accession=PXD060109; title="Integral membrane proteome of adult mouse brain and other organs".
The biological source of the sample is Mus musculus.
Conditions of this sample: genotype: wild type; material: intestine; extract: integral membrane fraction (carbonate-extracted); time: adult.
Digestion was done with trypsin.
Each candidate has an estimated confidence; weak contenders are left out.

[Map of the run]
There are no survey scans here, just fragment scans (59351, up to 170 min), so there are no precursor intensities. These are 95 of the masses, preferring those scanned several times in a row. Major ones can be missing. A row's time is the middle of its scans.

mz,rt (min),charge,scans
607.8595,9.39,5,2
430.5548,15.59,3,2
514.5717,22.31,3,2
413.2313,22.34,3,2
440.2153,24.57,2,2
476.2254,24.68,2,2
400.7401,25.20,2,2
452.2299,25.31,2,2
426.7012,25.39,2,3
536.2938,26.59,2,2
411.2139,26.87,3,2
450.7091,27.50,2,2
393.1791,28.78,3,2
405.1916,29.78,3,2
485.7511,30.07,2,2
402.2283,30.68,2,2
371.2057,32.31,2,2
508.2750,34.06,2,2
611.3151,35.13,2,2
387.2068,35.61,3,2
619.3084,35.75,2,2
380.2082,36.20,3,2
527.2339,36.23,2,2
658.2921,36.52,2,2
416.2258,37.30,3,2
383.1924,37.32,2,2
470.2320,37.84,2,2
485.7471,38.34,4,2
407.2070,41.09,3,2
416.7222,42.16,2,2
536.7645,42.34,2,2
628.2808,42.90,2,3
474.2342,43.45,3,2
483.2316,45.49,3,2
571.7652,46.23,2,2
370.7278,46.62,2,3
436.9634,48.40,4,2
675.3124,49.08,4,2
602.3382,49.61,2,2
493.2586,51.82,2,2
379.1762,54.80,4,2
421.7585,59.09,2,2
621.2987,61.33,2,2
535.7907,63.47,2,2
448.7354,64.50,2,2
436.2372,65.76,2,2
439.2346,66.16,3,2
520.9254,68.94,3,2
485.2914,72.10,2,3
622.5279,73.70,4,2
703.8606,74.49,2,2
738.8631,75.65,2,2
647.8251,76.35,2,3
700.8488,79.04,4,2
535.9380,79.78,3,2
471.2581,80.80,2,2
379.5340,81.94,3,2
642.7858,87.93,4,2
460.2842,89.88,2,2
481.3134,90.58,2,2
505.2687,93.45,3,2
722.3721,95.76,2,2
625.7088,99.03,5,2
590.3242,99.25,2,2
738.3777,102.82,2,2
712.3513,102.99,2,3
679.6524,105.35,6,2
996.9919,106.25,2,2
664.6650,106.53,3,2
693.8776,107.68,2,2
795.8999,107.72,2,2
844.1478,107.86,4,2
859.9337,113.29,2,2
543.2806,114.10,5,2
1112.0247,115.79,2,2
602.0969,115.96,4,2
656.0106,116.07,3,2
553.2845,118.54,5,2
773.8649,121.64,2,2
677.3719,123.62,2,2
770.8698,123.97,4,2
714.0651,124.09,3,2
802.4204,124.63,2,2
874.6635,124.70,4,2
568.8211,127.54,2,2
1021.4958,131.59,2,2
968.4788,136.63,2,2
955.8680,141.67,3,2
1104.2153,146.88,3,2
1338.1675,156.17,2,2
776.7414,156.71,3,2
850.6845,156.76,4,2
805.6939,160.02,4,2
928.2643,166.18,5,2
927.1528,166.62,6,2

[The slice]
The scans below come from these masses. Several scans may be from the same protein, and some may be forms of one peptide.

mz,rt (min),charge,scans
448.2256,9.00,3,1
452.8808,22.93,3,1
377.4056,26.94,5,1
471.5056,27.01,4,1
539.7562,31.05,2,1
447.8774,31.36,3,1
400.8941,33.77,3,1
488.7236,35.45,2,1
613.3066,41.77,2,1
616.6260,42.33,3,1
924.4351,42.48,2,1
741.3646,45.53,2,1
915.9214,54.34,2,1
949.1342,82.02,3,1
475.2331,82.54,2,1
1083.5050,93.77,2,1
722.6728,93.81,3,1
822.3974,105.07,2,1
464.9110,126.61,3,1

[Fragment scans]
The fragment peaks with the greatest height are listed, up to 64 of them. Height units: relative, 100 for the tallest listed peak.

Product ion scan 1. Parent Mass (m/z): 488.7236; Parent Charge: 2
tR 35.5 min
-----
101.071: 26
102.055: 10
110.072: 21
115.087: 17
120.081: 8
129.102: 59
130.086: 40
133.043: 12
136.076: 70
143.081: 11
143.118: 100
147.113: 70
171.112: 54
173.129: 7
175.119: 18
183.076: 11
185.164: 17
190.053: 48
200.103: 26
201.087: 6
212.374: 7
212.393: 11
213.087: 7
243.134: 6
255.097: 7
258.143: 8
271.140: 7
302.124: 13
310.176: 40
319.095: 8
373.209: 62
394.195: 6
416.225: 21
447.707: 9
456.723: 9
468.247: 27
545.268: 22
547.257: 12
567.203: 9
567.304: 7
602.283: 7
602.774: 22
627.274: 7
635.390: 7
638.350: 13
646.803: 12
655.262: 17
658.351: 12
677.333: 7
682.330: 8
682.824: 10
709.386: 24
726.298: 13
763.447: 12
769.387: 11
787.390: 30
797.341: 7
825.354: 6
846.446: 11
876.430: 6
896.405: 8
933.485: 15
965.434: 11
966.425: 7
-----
Interpreted peaks: y1 +R = 175.119, y4 +PSG = 416.225, y5 +E = 545.268, y6 +L = 658.351, y7 +E = 787.390, b1 +[+42.0106]-M[+15.9949] = 190.053, b2 +E = 319.095, y4-NH3++ = 200.103, y7-H2O = 769.387, b2-CH4SO = 255.097, prec-CH4SO++ = 456.723, Imm-E = 102.055
Leading candidate: [+42.0106]-M[+15.9949]ELEPSGR
Match probability: 99%
From: Potassium channel, subfamily K, member 15 (Kcnk15, B2RVL1)

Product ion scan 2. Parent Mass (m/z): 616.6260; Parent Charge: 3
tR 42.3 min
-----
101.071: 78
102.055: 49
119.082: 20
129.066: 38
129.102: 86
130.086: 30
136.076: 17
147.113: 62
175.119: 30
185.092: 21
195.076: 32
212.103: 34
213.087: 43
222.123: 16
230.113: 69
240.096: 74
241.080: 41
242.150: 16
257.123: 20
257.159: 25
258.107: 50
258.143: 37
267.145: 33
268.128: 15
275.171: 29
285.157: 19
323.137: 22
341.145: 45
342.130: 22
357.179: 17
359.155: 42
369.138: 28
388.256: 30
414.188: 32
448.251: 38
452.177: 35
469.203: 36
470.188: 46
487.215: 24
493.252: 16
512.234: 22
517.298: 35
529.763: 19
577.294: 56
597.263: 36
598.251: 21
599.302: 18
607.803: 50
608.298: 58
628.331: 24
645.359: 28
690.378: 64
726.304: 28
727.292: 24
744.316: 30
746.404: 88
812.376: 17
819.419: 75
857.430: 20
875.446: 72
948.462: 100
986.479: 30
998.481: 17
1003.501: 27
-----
Interpreted peaks: y1 +K = 147.113, y2 +Q = 275.171, y3 +L = 388.256, y4 +E = 517.298, y5 +Q = 645.359, y6 +T = 746.404, y7 +E = 875.446, y8 +Q = 1003.501, b2 +QQ = 257.123, b4 +ET = 487.215, b6 +QE = 744.316, y1-H2O = 129.102, y1-NH3 = 130.086, y2-H2O = 257.159, y2-NH3 = 258.143, y5-NH3 = 628.331, y7-H2O = 857.430, y8-NH3 = 986.479, y8-H2O++ = 493.252, y10-H2O++ = 608.298, b2-NH3 = 240.096, b3-NH3 = 369.138, b4-H2O = 469.203, b4-NH3 = 470.188, b5-H2O = 597.263, b5-NH3 = 598.251, b6-H2O = 726.304, b6-NH3 = 727.292, a1 = 101.071, int TQ-H2O = 212.103, int TQ = 230.113, int LQ = 242.150, int QE = 258.107, int QET-H2O = 341.145, int QET = 359.155, Imm-E = 102.055
Leading candidate: QQETQETQETQELQK
Match probability: 99%
From: Interferon alpha-inducible protein 27-like protein 2B (Ifi27l2b, Q8VC49)

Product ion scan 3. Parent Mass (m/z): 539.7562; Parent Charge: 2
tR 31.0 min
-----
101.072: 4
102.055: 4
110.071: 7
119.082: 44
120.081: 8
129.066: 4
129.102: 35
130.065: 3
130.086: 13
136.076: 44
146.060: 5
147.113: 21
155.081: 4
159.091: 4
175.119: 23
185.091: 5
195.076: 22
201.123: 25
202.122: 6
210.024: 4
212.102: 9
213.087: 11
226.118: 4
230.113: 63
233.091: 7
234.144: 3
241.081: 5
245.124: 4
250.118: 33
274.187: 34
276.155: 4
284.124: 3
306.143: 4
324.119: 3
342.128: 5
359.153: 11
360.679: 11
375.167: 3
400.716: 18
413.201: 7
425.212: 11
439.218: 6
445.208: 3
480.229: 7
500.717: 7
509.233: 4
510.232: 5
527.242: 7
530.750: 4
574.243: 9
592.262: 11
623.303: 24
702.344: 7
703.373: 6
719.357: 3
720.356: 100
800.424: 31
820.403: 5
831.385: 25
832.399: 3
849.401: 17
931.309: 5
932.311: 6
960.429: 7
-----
Interpreted peaks: y1 +K = 147.113, y2 +E = 276.155, y3 +Y = 439.218, y5 +PS = 623.303, y6 +P = 720.356, y6++ = 360.679, y7 +E = 849.401, b2 +TQ = 230.113, b3 +E = 359.153, y1-H2O = 129.102, y1-NH3 = 130.086, y6-H2O = 702.344, y7-H2O = 831.385, y8-NH3 = 960.429, y8-H2O++ = 480.229, b2-H2O = 212.102, b2-NH3 = 213.087, b3-NH3 = 342.128, prec-H2O++ = 530.750, int PS = 185.091, int PPSY = 445.208, Imm-Q = 101.072, Imm-E = 102.055, Imm-Y = 136.076
Leading candidate: TQEPPSYEK
Match probability: 99%
From: Interferon alpha-inducible protein 27-like protein 2B (Ifi27l2b, Q8VC49)

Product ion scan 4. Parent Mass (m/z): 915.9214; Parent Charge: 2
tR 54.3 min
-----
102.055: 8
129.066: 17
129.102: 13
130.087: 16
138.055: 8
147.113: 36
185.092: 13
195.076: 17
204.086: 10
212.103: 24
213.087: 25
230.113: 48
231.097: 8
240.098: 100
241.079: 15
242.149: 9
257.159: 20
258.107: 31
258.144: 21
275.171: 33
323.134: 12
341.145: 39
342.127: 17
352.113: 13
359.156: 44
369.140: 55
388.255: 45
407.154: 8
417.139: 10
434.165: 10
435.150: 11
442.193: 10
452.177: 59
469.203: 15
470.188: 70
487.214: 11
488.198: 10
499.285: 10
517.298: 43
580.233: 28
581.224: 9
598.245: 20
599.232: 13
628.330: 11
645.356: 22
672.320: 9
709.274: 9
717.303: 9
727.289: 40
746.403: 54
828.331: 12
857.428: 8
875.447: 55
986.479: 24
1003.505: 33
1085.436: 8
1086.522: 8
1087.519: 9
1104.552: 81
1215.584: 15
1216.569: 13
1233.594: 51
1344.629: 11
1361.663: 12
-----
Relative to scan 2, the neutral mass is about 17.03 Da lighter. The peaks in common include that scan's y1, y2, y3, y4, y5, y6, y7 and y8. Shifted by that mass: that scan's b2 to 240.098, b4 to 470.188, b6 to 727.289.
Interpreted peaks: y1 +K = 147.113, y2 +Q = 275.171, y3 +L = 388.255, y4 +E = 517.298, y5 +Q = 645.356, y6 +T = 746.403, y7 +E = 875.447, y8 +Q = 1003.505, y9 +T = 1104.552, y10 +E = 1233.594, y11 +Q = 1361.663, b2 +[-17.0265]-QQ = 240.098, b3 +E = 369.140, b4 +T = 470.188, b5 +Q = 598.245, b6 +E = 727.289, b7 +T = 828.331, b9 +QE = 1085.436, y1-H2O = 129.102, y1-NH3 = 130.087, y2-H2O = 257.159, y2-NH3 = 258.144, y4-H2O = 499.285, y5-NH3 = 628.330, y7-H2O = 857.428, y8-NH3 = 986.479, y9-NH3 = 1087.519, y10-H2O = 1215.584, y10-NH3 = 1216.569, y11-NH3 = 1344.629, y11-H2O++ = 672.320, b3-NH3 = 352.113, b4-H2O = 452.177, b5-H2O = 580.233, b5-NH3 = 581.224, b6-H2O = 709.274, a2 = 212.103, a3 = 341.145, a4 = 442.193, int ET-H2O = 213.087, int TQ = 230.113, int ET = 231.097, int LQ = 242.149, int QE = 258.107, int QET = 359.156, int QETQ = 487.214, int ETQE = 488.198, Imm-E = 102.055
Leading candidate: [-17.0265]-QQETQETQETQELQK
Match probability: 99%
From: Interferon alpha-inducible protein 27-like protein 2B (Ifi27l2b, Q8VC49)

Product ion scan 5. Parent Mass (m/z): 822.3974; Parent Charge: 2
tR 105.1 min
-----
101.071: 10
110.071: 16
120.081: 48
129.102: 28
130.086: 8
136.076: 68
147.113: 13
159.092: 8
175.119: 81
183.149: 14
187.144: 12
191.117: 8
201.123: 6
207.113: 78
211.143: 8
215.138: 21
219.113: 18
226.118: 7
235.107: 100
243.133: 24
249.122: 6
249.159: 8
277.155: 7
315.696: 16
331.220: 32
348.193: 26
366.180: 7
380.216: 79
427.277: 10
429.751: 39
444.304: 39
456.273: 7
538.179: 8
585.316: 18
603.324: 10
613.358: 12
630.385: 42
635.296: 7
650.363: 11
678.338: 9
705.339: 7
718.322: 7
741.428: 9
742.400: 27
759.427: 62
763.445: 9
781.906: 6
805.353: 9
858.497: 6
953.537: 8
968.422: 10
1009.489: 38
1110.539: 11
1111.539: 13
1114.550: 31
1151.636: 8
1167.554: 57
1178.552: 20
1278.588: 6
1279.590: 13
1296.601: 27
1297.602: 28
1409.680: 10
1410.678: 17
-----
Interpreted peaks: y1 +R = 175.119, y2 +R = 331.220, y3 +L = 444.304, y4 +W = 630.385, y5 +E = 759.427, y6 +V = 858.497, y6++ = 429.751, y7 +C[+47.9847] = 1009.489, y8 +T = 1110.539, y9 +G = 1167.554, y10 +E = 1296.601, y11 +L = 1409.680, y11++ = 705.339, b2 +AY = 235.107, b3 +L = 348.193, b6 +EGT = 635.296, y3-NH3 = 427.277, y4-NH3 = 613.358, y5-NH3 = 742.400, y10-H2O = 1278.588, y10-NH3 = 1279.590, a2 = 207.113, int LE-CO = 215.138, int LE = 243.133, int YL-CO = 249.159, int YL = 277.155, int WLR = 456.273, int EWLR = 585.316, Imm-Y = 136.076, Imm-W = 159.092, y8 13C = 1111.539, y10 13C = 1297.602, y11 13C = 1410.678
Leading candidate: AYLEGTC[+47.9847]VEWLRR
Match probability: 90%
From: H-2 class I histocompatibility antigen, K-B alpha chain (H2-K1, P01901) (or a close relative)

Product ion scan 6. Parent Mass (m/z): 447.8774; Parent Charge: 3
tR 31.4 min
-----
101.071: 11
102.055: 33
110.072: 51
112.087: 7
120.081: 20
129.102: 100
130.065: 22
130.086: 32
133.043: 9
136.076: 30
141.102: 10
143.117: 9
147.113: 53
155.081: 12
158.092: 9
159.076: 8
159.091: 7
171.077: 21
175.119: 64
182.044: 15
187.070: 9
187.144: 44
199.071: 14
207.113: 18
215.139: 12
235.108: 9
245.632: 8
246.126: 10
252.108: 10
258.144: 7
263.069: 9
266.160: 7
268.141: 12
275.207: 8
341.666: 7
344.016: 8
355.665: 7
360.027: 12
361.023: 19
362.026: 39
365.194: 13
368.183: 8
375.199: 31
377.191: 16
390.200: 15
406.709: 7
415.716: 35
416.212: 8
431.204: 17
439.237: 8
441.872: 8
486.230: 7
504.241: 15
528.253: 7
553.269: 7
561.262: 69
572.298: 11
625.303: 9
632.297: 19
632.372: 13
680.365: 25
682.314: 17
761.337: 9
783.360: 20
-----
Interpreted peaks: y1 +R = 175.119, y3 +AE = 375.199, y4 +E = 504.241, y5 +G = 561.262, y6 +A = 632.297, y7 +Q[+0.9840] = 761.337, b2 +HK = 266.160, b5++ +WEQ[+0.9840] = 355.665, y1-NH3 = 158.092, y4-H2O = 486.230, prec-H2O+++ = 441.872, Imm-E = 102.055, Imm-H = 110.072, Imm-R-NH3 = 112.087, Imm-W = 159.091
Leading candidate: HKWEQ[+0.9840]AGEAER
Match probability: 98%
From: H-2 class I histocompatibility antigen, K-B alpha chain (H2-K1, P01901)

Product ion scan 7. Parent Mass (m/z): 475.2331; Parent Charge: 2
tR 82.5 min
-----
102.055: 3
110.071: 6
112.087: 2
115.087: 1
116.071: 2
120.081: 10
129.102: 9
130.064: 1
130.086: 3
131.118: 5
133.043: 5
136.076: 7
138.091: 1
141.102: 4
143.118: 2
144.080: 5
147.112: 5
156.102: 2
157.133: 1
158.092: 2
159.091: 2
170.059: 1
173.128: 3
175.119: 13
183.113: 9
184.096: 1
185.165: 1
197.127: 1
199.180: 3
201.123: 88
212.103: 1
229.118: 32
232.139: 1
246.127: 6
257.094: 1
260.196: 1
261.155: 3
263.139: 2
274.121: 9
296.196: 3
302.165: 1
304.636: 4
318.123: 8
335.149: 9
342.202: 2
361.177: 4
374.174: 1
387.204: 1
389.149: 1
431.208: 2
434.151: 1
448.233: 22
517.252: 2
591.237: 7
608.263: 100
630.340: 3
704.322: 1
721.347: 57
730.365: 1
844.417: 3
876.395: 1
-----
Interpreted peaks: y1 +R = 175.119, y2 +C[+57.0215] = 335.149, y3 +L = 448.233, y4 +C[+57.0215] = 608.263, y4++ = 304.636, y5 +I = 721.347, y5++ = 361.177, b2 +DL = 229.118, b3 +I = 342.202, y1-NH3 = 158.092, y2-NH3 = 318.123, y3-NH3 = 431.208, y4-NH3 = 591.237, y5-NH3 = 704.322, a2 = 201.123, int IC[+57.0215]-CO = 246.127, int IC[+57.0215] = 274.121, int LIC[+57.0215] = 387.204, int C[+57.0215]LC[+57.0215] = 434.151, Imm-R-NH3 = 112.087, Imm-C(cam) = 133.043
Leading candidate: DLIC[+57.0215]LC[+57.0215]R
Match probability: 99%
From: Alpha-defensin 21 (Defa21, Q8C1P2) (or a close relative)

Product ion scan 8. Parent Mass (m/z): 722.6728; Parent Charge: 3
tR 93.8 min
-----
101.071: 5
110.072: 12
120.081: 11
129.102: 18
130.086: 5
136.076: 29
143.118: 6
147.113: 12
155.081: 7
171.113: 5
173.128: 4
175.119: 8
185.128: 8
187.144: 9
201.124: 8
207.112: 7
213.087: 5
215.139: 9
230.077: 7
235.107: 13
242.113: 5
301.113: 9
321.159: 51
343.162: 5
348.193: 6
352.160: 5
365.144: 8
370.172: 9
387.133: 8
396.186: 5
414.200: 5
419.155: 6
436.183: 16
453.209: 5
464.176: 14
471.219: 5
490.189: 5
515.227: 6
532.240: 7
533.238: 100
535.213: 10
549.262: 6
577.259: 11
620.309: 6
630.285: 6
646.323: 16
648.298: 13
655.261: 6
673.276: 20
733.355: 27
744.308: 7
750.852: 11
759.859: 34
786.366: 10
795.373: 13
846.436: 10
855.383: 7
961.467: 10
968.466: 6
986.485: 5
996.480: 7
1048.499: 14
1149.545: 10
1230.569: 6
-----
Interpreted peaks: y1 +K = 147.113, y2 +C[+71.0371] = 321.159, y3 +D = 436.183, y4 +P = 533.238, y5 +L = 646.323, y6 +S = 733.355, y7 +L = 846.436, y8 +D = 961.467, y9 +S = 1048.499, y10 +T = 1149.545, y14++ = 759.859, y15++ +A = 795.373, b3 +GGD = 230.077, b5 +YA = 464.176, b6 +L = 577.259, b7 +A = 648.298, y1-H2O = 129.102, y1-NH3 = 130.086, y3-NH3 = 419.155, y4-H2O = 515.227, y14-H2O++ = 750.852, y15-H2O++ = 786.366, b7-H2O = 630.285, int PG = 155.081, int LS-CO = 173.128, int AL = 185.128, int LS = 201.124, int YA-CO = 207.112, int PD = 213.087, int YA = 235.107, int PGS = 242.113, int YAL = 348.193, int PGSQ = 370.172, int PDC[+71.0371] = 387.133, int PGSQT = 471.219, Imm-Q = 101.071, Imm-Y = 136.076
Leading candidate: GGDYALAPGSQTSDLSLPDC[+71.0371]K
Match probability: 90%
From: H-2 class I histocompatibility antigen, K-B alpha chain (H2-K1, P01901)

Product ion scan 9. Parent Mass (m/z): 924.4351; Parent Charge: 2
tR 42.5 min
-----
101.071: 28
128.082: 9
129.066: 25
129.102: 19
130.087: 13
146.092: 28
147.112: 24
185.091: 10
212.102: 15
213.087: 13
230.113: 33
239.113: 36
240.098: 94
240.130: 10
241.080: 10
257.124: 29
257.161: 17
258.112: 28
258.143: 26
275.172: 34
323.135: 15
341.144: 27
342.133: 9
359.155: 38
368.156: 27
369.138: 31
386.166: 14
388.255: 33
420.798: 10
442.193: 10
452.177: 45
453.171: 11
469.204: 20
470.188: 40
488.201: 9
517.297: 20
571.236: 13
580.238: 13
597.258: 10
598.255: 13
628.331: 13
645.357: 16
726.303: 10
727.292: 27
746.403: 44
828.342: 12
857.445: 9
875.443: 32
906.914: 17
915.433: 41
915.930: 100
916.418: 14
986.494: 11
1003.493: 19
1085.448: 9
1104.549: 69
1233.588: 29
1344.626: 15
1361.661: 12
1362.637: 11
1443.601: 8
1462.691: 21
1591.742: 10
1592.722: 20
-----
The same neutral mass as scan 2, at another charge and at about the same time. The peaks in common include that scan's y1, y2, y3, y4, y5, y6, y7 and y8.
Interpreted peaks: y1 +K = 147.112, y2 +Q = 275.172, y3 +L = 388.255, y4 +E = 517.297, y5 +Q = 645.357, y6 +T = 746.403, y7 +E = 875.443, y8 +Q = 1003.493, y9 +T = 1104.549, y10 +E = 1233.588, y11 +Q = 1361.661, y12 +T = 1462.691, y13 +E = 1591.742, b2 +QQ = 257.124, b3 +E = 386.166, y1-H2O = 129.102, y1-NH3 = 130.087, y2-H2O = 257.161, y2-NH3 = 258.143, y5-NH3 = 628.331, y11-NH3 = 1344.626, b2-H2O = 239.113, b2-NH3 = 240.098, b3-H2O = 368.156, b3-NH3 = 369.138, b4-H2O = 469.204, b4-NH3 = 470.188, b5-H2O = 597.258, b6-H2O = 726.303, b6-NH3 = 727.292, b7-NH3 = 828.342, a1 = 101.071, prec-H2O++ = 915.433, int TQ-H2O = 212.102, int TQ = 230.113, int QET-H2O = 341.144, int QET = 359.155, int ETQE = 488.201
Leading candidate: QQETQETQETQELQK
Match probability: 99%
From: Interferon alpha-inducible protein 27-like protein 2B (Ifi27l2b, Q8VC49)

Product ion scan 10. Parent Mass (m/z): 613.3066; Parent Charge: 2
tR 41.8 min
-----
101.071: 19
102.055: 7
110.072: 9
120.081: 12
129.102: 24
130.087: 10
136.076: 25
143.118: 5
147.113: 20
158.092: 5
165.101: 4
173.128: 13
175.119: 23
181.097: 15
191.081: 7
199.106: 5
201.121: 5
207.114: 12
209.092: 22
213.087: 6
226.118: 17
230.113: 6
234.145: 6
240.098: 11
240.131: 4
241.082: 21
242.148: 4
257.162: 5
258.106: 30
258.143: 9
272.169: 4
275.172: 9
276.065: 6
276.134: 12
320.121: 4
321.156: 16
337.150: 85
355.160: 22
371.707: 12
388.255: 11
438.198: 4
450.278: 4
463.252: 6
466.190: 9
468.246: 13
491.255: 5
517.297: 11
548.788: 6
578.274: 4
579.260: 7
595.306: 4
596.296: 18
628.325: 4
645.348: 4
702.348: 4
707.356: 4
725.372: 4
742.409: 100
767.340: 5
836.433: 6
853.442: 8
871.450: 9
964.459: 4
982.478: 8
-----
Interpreted peaks: y1 +K = 147.113, y2 +Q = 275.172, y3 +L = 388.255, y4 +E = 517.297, y6 +PQ = 742.409, y6++ = 371.707, y7 +E = 871.450, y9++ +PQ = 548.788, b3 +EPQ = 355.160, y1-H2O = 129.102, y1-NH3 = 130.087, y2-H2O = 257.162, y2-NH3 = 258.143, y5-NH3 = 628.325, y7-H2O = 853.442, y8-NH3 = 982.478, y8-H2O++ = 491.255, b2-H2O = 209.092, b3-H2O = 337.150, b4-H2O = 466.190, a1 = 102.055, a2 = 199.106, int PQ = 226.118, int QE-CO = 230.113, int QE-H2O = 240.098, int LQ = 242.148, int QE = 258.106, int PQEL = 468.246, Imm-Q = 101.071
Leading candidate: EPQEPQELQK
Match probability: 99%
From: Interferon alpha-inducible protein 27-like protein 2B (Ifi27l2b, Q8VC49)

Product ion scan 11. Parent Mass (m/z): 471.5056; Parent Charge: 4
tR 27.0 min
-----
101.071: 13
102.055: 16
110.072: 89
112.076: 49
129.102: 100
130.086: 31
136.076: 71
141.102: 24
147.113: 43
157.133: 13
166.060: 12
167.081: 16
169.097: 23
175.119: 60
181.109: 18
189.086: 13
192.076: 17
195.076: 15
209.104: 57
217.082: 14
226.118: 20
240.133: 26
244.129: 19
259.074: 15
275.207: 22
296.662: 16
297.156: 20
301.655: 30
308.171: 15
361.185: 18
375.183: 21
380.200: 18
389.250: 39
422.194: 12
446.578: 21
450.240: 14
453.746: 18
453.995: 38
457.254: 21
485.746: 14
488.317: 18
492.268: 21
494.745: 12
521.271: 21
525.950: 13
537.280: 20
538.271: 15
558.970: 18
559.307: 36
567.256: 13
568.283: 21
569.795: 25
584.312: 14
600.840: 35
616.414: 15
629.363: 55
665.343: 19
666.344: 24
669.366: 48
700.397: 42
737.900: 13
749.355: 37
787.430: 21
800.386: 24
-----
Interpreted peaks: y1 +R = 175.119, y3 +TL = 389.250, y4 +V = 488.317, y5 +K = 616.414, y10++ = 600.840, y11++ +H = 669.366, y11+++ = 446.578, y12++ +H = 737.900, y12+++ = 492.268, y13+++ +T = 525.950, y14+++ +V = 558.970, y15++++ +H = 453.746, b2 +AH = 209.104, b3 +V = 308.171, b10-NH3++ = 568.283, a2 = 181.109, Imm-E = 102.055, Imm-H = 110.072, y15++++ 13C = 453.995, y14+++ 13C = 559.307
Leading candidate: AHVTHHSRPEDKVTLR
Match probability: 99%
From: H-2 class I histocompatibility antigen, K-B alpha chain (H2-K1, P01901)

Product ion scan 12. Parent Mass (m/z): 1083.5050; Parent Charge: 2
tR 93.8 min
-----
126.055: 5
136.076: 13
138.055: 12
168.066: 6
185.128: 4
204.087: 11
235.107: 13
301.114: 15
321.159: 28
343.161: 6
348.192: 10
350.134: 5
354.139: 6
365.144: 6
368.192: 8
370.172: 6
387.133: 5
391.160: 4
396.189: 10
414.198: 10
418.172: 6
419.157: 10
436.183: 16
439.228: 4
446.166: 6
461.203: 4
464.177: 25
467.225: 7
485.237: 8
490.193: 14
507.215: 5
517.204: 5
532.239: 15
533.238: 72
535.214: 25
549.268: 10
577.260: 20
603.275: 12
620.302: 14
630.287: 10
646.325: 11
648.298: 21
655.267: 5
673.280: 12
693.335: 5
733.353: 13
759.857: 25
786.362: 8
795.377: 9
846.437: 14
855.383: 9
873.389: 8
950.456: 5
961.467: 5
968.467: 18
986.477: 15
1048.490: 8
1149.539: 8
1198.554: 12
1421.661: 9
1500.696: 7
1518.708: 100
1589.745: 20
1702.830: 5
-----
The same neutral mass as scan 8, in a different charge state and at about the same time. Recurring here: that scan's y5, y6, y7, y8, y9, y10, y14++ and y15++.
Interpreted peaks: y2 +C[+71.0371]K = 321.159, y3 +D = 436.183, y4 +P = 533.238, y5 +L = 646.325, y6 +S = 733.353, y7 +L = 846.437, y8 +D = 961.467, y9 +S = 1048.490, y10 +T = 1149.539, y13 +GSQ = 1421.661, y14 +P = 1518.708, y14++ = 759.857, y15 +A = 1589.745, y15++ = 795.377, y16 +L = 1702.830, b5 = 464.177, b6 +L = 577.260, b7 +A = 648.298, y3-H2O = 418.172, y3-NH3 = 419.157, y14-H2O = 1500.696, b5-H2O = 446.166, b7-H2O = 630.287, a6 = 549.268, a7 = 620.302, int AL = 185.128, int YA = 235.107, int YAL = 348.192, int DYA = 350.134, int PGSQ = 370.172, int PDC[+71.0371] = 387.133, Imm-Y = 136.076
Leading candidate: GGDYALAPGSQTSDLSLPDC[+71.0371]K
Match probability: 75%
From: H-2 class I histocompatibility antigen, K-B alpha chain (H2-K1, P01901), if the peptide is right

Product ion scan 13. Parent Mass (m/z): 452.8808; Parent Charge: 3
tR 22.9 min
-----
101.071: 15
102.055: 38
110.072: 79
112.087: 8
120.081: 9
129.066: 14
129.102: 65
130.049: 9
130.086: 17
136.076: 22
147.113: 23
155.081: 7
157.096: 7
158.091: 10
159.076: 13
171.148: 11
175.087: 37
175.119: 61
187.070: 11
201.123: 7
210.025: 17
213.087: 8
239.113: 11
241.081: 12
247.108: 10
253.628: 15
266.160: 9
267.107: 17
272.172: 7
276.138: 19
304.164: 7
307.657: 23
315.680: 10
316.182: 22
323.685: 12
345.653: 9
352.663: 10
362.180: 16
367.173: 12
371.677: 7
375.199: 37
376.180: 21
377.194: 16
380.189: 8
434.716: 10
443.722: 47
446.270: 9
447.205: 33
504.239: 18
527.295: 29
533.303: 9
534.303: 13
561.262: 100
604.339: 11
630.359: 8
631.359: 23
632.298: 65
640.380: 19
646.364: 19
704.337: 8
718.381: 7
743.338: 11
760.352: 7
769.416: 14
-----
Compared with scan 6, this peptide measures about 15.01 Da heavier. The peaks in common include scan 6's b2, y1, y3, y4, y5 and y6.
Interpreted peaks: y1 +R = 175.119, y2 +E = 304.164, y3 +A = 375.199, y4 +E = 504.239, y5 +G = 561.262, y6 +A = 632.298, y7 +Q = 760.352, b2 +HK = 266.160, y1-NH3 = 158.091, y7-NH3 = 743.338, y7-H2O++ = 371.677, prec-NH3+++ = 447.205, Imm-Q = 101.071, Imm-E = 102.055, Imm-H = 110.072, Imm-R-NH3 = 112.087
Leading candidate: HKW[+15.9949]EQAGEAER
Match probability: 70%
From: H-2 class I histocompatibility antigen, K-B alpha chain (H2-K1, P01901), if the peptide is right

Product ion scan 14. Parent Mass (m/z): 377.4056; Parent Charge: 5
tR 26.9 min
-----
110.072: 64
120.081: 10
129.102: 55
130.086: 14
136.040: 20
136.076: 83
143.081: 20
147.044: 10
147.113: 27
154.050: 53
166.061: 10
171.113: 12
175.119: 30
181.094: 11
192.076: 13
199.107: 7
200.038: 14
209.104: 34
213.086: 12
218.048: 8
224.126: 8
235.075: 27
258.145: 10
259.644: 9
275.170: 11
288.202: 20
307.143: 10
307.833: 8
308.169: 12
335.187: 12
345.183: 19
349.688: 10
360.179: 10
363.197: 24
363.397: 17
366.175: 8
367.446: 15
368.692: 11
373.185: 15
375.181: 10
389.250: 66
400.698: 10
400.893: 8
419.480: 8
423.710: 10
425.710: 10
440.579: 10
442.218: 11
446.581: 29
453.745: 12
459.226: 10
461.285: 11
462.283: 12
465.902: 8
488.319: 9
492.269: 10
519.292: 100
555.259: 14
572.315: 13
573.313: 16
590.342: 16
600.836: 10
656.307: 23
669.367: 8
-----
Same neutral mass as scan 11, at another charge and at about the same time. The peaks in common include that scan's b3, y1, y3, y4, y10++, y11++, y11+++ and y12+++.
Interpreted peaks: y1 +R = 175.119, y2 +L = 288.202, y3 +T = 389.250, y4 +V = 488.319, y10++ = 600.836, y10+++ = 400.893, y11++ +H = 669.367, y11+++ = 446.581, y12+++ +H = 492.269, y15^5 +HVT = 363.197, b2 +AH = 209.104, b3 +V = 308.169, b12+++ = 465.902, Imm-H = 110.072, y15^5 13C = 363.397
Leading candidate: AHVTHHSRPEDKVTLR
Match probability: 99%
From: H-2 class I histocompatibility antigen, K-B alpha chain (H2-K1, P01901)

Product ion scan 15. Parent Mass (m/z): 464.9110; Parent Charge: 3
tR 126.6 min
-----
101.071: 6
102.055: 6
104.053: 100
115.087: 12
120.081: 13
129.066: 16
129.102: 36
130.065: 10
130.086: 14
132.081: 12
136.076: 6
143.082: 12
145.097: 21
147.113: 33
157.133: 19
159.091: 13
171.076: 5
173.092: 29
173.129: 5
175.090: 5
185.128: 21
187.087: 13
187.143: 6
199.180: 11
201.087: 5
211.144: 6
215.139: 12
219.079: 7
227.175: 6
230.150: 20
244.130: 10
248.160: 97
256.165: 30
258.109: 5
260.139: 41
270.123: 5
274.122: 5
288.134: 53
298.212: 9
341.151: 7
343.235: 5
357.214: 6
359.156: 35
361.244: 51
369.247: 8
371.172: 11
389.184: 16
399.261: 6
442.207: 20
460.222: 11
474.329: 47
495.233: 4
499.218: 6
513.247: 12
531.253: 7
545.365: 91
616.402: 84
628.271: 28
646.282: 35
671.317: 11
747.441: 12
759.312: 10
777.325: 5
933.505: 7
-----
Interpreted peaks: y1 +K = 147.113, y2 +T = 248.160, y3 +I = 361.244, y4 +L = 474.329, y5 +A = 545.365, y6 +A = 616.402, y7 +M = 747.441, y9 +AD = 933.505, b2 +TW = 288.134, b3 +T = 389.184, b4 +A = 460.222, b5 +A = 531.253, b6 +D = 646.282, b7 +M = 777.325, y1-H2O = 129.102, y1-NH3 = 130.086, y2-H2O = 230.150, y3-H2O = 343.235, b2-H2O = 270.123, b3-H2O = 371.172, b4-H2O = 442.207, b5-H2O = 513.247, b6-H2O = 628.271, b7-H2O = 759.312, a2 = 260.139, int AA-CO = 115.087, int AA = 143.082, int TA-CO = 145.097, int AL-CO = 157.133, int TA = 173.092, int AL = 185.128, int IT-CO = 187.143, int LI-CO = 199.180, int IT = 215.139, int LI = 227.175, int TAA = 244.130, int AAL = 256.165, int AAD = 258.109, int MAA = 274.122, int ALI = 298.212, int TAAD = 359.156, int AALI = 369.247, int ALIT = 399.261, Imm-M = 104.053, Imm-W = 159.091
Leading candidate: TWTAADMAALITK
Match probability: 99%
From: H-2 class I histocompatibility antigen, K-B alpha chain (H2-K1, P01901) (or a close relative)

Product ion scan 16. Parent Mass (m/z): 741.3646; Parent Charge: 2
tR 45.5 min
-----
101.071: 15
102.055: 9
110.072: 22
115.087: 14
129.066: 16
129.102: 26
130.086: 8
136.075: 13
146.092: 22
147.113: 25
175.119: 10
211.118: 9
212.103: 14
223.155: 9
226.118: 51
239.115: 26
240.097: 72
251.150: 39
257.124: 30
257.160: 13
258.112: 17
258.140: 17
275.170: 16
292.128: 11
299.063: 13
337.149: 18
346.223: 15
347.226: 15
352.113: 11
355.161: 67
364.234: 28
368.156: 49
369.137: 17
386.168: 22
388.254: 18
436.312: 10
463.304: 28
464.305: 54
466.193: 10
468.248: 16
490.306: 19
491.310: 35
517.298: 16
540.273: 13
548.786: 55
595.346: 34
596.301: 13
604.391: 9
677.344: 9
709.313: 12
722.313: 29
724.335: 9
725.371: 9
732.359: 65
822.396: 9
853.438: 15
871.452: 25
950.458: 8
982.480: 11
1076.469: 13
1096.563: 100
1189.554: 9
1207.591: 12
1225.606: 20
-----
Relative to scan 10, the neutral mass is about 256.12 Da heavier. Recurring here: scan 10's y1, y2, y3, y4, y7 and y9++.
Interpreted peaks: y1 +K = 147.113, y2 +Q = 275.170, y3 +L = 388.254, y4 +E = 517.298, y7 +EPQ = 871.452, y9 +PQ = 1096.563, y9++ = 548.786, y10 +E = 1225.606, b2 +QQ = 257.124, b3 +E = 386.168, y1-H2O = 129.102, y1-NH3 = 130.086, y2-H2O = 257.160, y7-H2O = 853.438, y8-NH3 = 982.480, y9-NH3++ = 540.273, y10-H2O = 1207.591, b2-H2O = 239.115, b2-NH3 = 240.097, b3-H2O = 368.156, b3-NH3 = 369.137, b4-NH3 = 466.193, b6-H2O = 722.313, b9-H2O = 1076.469, b10-H2O = 1189.554, a1 = 101.071, prec-H2O++ = 732.359, int PQ = 226.118, int QEP-H2O = 337.149, int QEP = 355.161, int PQEL = 468.248, int PQELQ = 596.301, int PQEPQE = 709.313, Imm-E = 102.055
Leading candidate: QQEPQEPQELQK
Match probability: 99%
From: Interferon alpha-inducible protein 27-like protein 2B (Ifi27l2b, Q8VC49)

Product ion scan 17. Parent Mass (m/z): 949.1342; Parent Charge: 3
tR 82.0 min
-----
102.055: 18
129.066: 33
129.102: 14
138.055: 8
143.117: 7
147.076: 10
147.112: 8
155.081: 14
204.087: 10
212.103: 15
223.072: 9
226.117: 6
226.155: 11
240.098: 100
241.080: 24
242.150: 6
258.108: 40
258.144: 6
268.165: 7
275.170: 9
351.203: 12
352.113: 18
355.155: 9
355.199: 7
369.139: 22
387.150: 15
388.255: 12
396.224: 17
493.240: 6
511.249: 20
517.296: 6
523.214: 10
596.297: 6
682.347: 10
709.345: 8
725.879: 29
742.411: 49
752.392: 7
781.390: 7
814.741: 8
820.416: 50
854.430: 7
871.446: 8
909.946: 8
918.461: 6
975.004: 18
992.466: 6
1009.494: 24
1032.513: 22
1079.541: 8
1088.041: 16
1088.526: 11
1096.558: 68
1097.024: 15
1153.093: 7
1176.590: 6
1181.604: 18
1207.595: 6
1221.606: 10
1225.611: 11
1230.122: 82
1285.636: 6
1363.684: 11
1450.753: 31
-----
Compared with scan 10, the neutral mass is about 1619.78 Da heavier. Shared peaks include scan 10's y1, y2, y3, y4, y6 and y7. Moved by the same mass, divided by the ion's charge: scan 10's y6++ to 1181.604 (y20++ here).
Interpreted peaks: y1 +K = 147.112, y2 +Q = 275.170, y3 +L = 388.255, y4 +E = 517.296, y6 +PQ = 742.411, y7 +E = 871.446, y9 +PQ = 1096.558, y10 +E = 1225.611, y12 +PK = 1450.753, y12++ = 725.879, y14++ +QE = 854.430, y15++ +Q = 918.461, y16++ +L = 975.004, y17++ +D = 1032.513, y19++ +LQ = 1153.093, y20++ +G = 1181.604, y21++ +P = 1230.122, y21+++ = 820.416, b2 +EQ = 258.108, b3 +E = 387.150, y1-H2O = 129.102, y2-NH3 = 258.144, y9-NH3 = 1079.541, y10-H2O = 1207.595, y13-H2O++ = 781.390, y15-NH3++ = 909.946, y18-NH3++ = 1088.041, y21-NH3++ = 1221.606, y22-H2O++ = 1285.636, b2-H2O = 240.098, b2-NH3 = 241.080, b3-H2O = 369.139, b5-H2O = 523.214, b9-H2O = 992.466, a1 = 102.055, int PG = 155.081, int PQ = 226.117, int PK = 226.155, int LQ = 242.150, int PGL = 268.165, int EPK = 355.199, int PGLQ = 396.224, int PGLQD = 511.249
Leading candidate: EQEPGLQDLQQEPKEPQEPQELQK
Match probability: 99%
From: Interferon alpha-inducible protein 27-like protein 2B (Ifi27l2b, Q8VC49)

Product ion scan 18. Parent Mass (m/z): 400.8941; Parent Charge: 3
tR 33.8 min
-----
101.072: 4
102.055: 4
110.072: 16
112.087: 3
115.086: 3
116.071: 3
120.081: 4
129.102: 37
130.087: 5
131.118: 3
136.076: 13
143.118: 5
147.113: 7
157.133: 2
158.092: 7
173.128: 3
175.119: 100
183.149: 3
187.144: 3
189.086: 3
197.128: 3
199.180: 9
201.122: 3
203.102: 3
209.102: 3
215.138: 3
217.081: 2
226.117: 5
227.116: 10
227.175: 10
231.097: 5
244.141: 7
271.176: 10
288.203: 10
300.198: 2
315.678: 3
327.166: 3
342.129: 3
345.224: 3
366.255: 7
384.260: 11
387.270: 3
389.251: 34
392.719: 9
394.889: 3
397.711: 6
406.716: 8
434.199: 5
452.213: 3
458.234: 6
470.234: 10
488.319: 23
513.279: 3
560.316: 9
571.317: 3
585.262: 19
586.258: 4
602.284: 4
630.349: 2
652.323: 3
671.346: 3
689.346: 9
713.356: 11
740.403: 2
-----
Against scan 14, the neutral mass is about 682.33 Da lighter. Recurring here: scan 14's y1, y2, y3 and y4.
Interpreted peaks: y1 +R = 175.119, y2 +L = 288.203, y3 +T = 389.251, y4 +V = 488.319, b2 +SR = 244.141, b4 +PE = 470.234, b5 +D = 585.262, b6 +K = 713.356, b7++ +V = 406.716, y1-NH3 = 158.092, y2-NH3 = 271.176, y5-NH3++ = 300.198, b2-NH3 = 227.116, b7-H2O++ = 397.711, prec-H2O+++ = 394.889, int VT-CO = 173.128, int TL-CO = 187.144, int TL-H2O = 197.128, int VT = 201.122, int TL = 215.138, int PED = 342.129, Imm-E = 102.055, Imm-R-NH3 = 112.087
Leading candidate: SRPEDKVTLR
Match probability: 99%
From: H-2 class I histocompatibility antigen, K-B alpha chain (H2-K1, P01901)

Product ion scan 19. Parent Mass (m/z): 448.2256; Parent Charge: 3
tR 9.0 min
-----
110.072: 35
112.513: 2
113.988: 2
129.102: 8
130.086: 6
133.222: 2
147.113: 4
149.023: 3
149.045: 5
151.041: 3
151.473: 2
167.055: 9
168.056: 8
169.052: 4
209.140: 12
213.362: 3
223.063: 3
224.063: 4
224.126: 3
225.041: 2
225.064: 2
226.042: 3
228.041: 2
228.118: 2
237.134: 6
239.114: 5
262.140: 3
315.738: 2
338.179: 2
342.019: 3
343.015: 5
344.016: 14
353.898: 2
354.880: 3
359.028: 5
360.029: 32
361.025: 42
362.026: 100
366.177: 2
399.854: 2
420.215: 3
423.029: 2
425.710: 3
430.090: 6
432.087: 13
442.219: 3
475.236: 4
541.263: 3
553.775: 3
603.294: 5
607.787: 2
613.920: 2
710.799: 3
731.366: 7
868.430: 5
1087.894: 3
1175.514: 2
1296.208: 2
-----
Interpreted peaks: y1 +K = 147.113, y2 +D = 262.140, y6 = 731.366, y7 +H = 868.430, y9++ +TH = 553.775, y10++ +V = 603.294, b2 +HV = 237.134, b3 +T = 338.179, b4 +H = 475.236, b9++ = 541.263, y1-H2O = 129.102, y1-NH3 = 130.086, y7-H2O++ = 425.710, a2 = 209.140, prec-H2O+++ = 442.219, Imm-H = 110.072
Leading candidate: HVTHHSRPEDK
Match probability: 90%
From: H-2 class I histocompatibility antigen, K-B alpha chain (H2-K1, P01901)

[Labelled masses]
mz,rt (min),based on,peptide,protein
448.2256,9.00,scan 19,HVTHHSRPEDK,H2-K1
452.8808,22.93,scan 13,HKW[+15.9949]EQAGEAER (uncertain),"H2-K1, if the peptide is right"
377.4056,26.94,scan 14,AHVTHHSRPEDKVTLR,H2-K1
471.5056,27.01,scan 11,AHVTHHSRPEDKVTLR,H2-K1
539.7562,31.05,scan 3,TQEPPSYEK,Ifi27l2b
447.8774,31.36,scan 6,HKWEQ[+0.9840]AGEAER,H2-K1
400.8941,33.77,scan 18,SRPEDKVTLR,H2-K1
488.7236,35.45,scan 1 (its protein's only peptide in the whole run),[+42.0106]-M[+15.9949]ELEPSGR,Kcnk15 (rests on one peptide)
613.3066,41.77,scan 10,EPQEPQELQK,Ifi27l2b
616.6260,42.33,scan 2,QQETQETQETQELQK,Ifi27l2b
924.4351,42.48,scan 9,QQETQETQETQELQK,Ifi27l2b
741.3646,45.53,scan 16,QQEPQEPQELQK,Ifi27l2b
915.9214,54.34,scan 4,[-17.0265]-QQETQETQETQELQK,Ifi27l2b
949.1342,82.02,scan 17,EQEPGLQDLQQEPKEPQEPQELQK,Ifi27l2b
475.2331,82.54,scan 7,DLIC[+57.0215]LC[+57.0215]R,Defa21 (or a close relative)
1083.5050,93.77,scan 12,GGDYALAPGSQTSDLSLPDC[+71.0371]K (uncertain),"H2-K1, if the peptide is right"
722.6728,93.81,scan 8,GGDYALAPGSQTSDLSLPDC[+71.0371]K,H2-K1
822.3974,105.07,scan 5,AYLEGTC[+47.9847]VEWLRR,H2-K1 (or a close relative)
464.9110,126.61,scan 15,TWTAADMAALITK,H2-K1 (or a close relative)

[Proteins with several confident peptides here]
- Scans 2, 3, 4, 9, 10, 16 and 17: 5 peptides of Interferon alpha-inducible protein 27-like protein 2B (Ifi27l2b, Q8VC49). These scans cover residues 224-283 of its 283 residues.
- Scans 5, 6, 8, 11, 14, 15, 18 and 19: 7 peptides of H-2 class I histocompatibility antigen, K-B alpha chain (H2-K1, P01901). These scans cover residues 153-176, 179-191, 208-223 and 339-359 of its 369 residues. 2 of the peptides could also come from a close relative. Scans 12 and 13 may belong here too.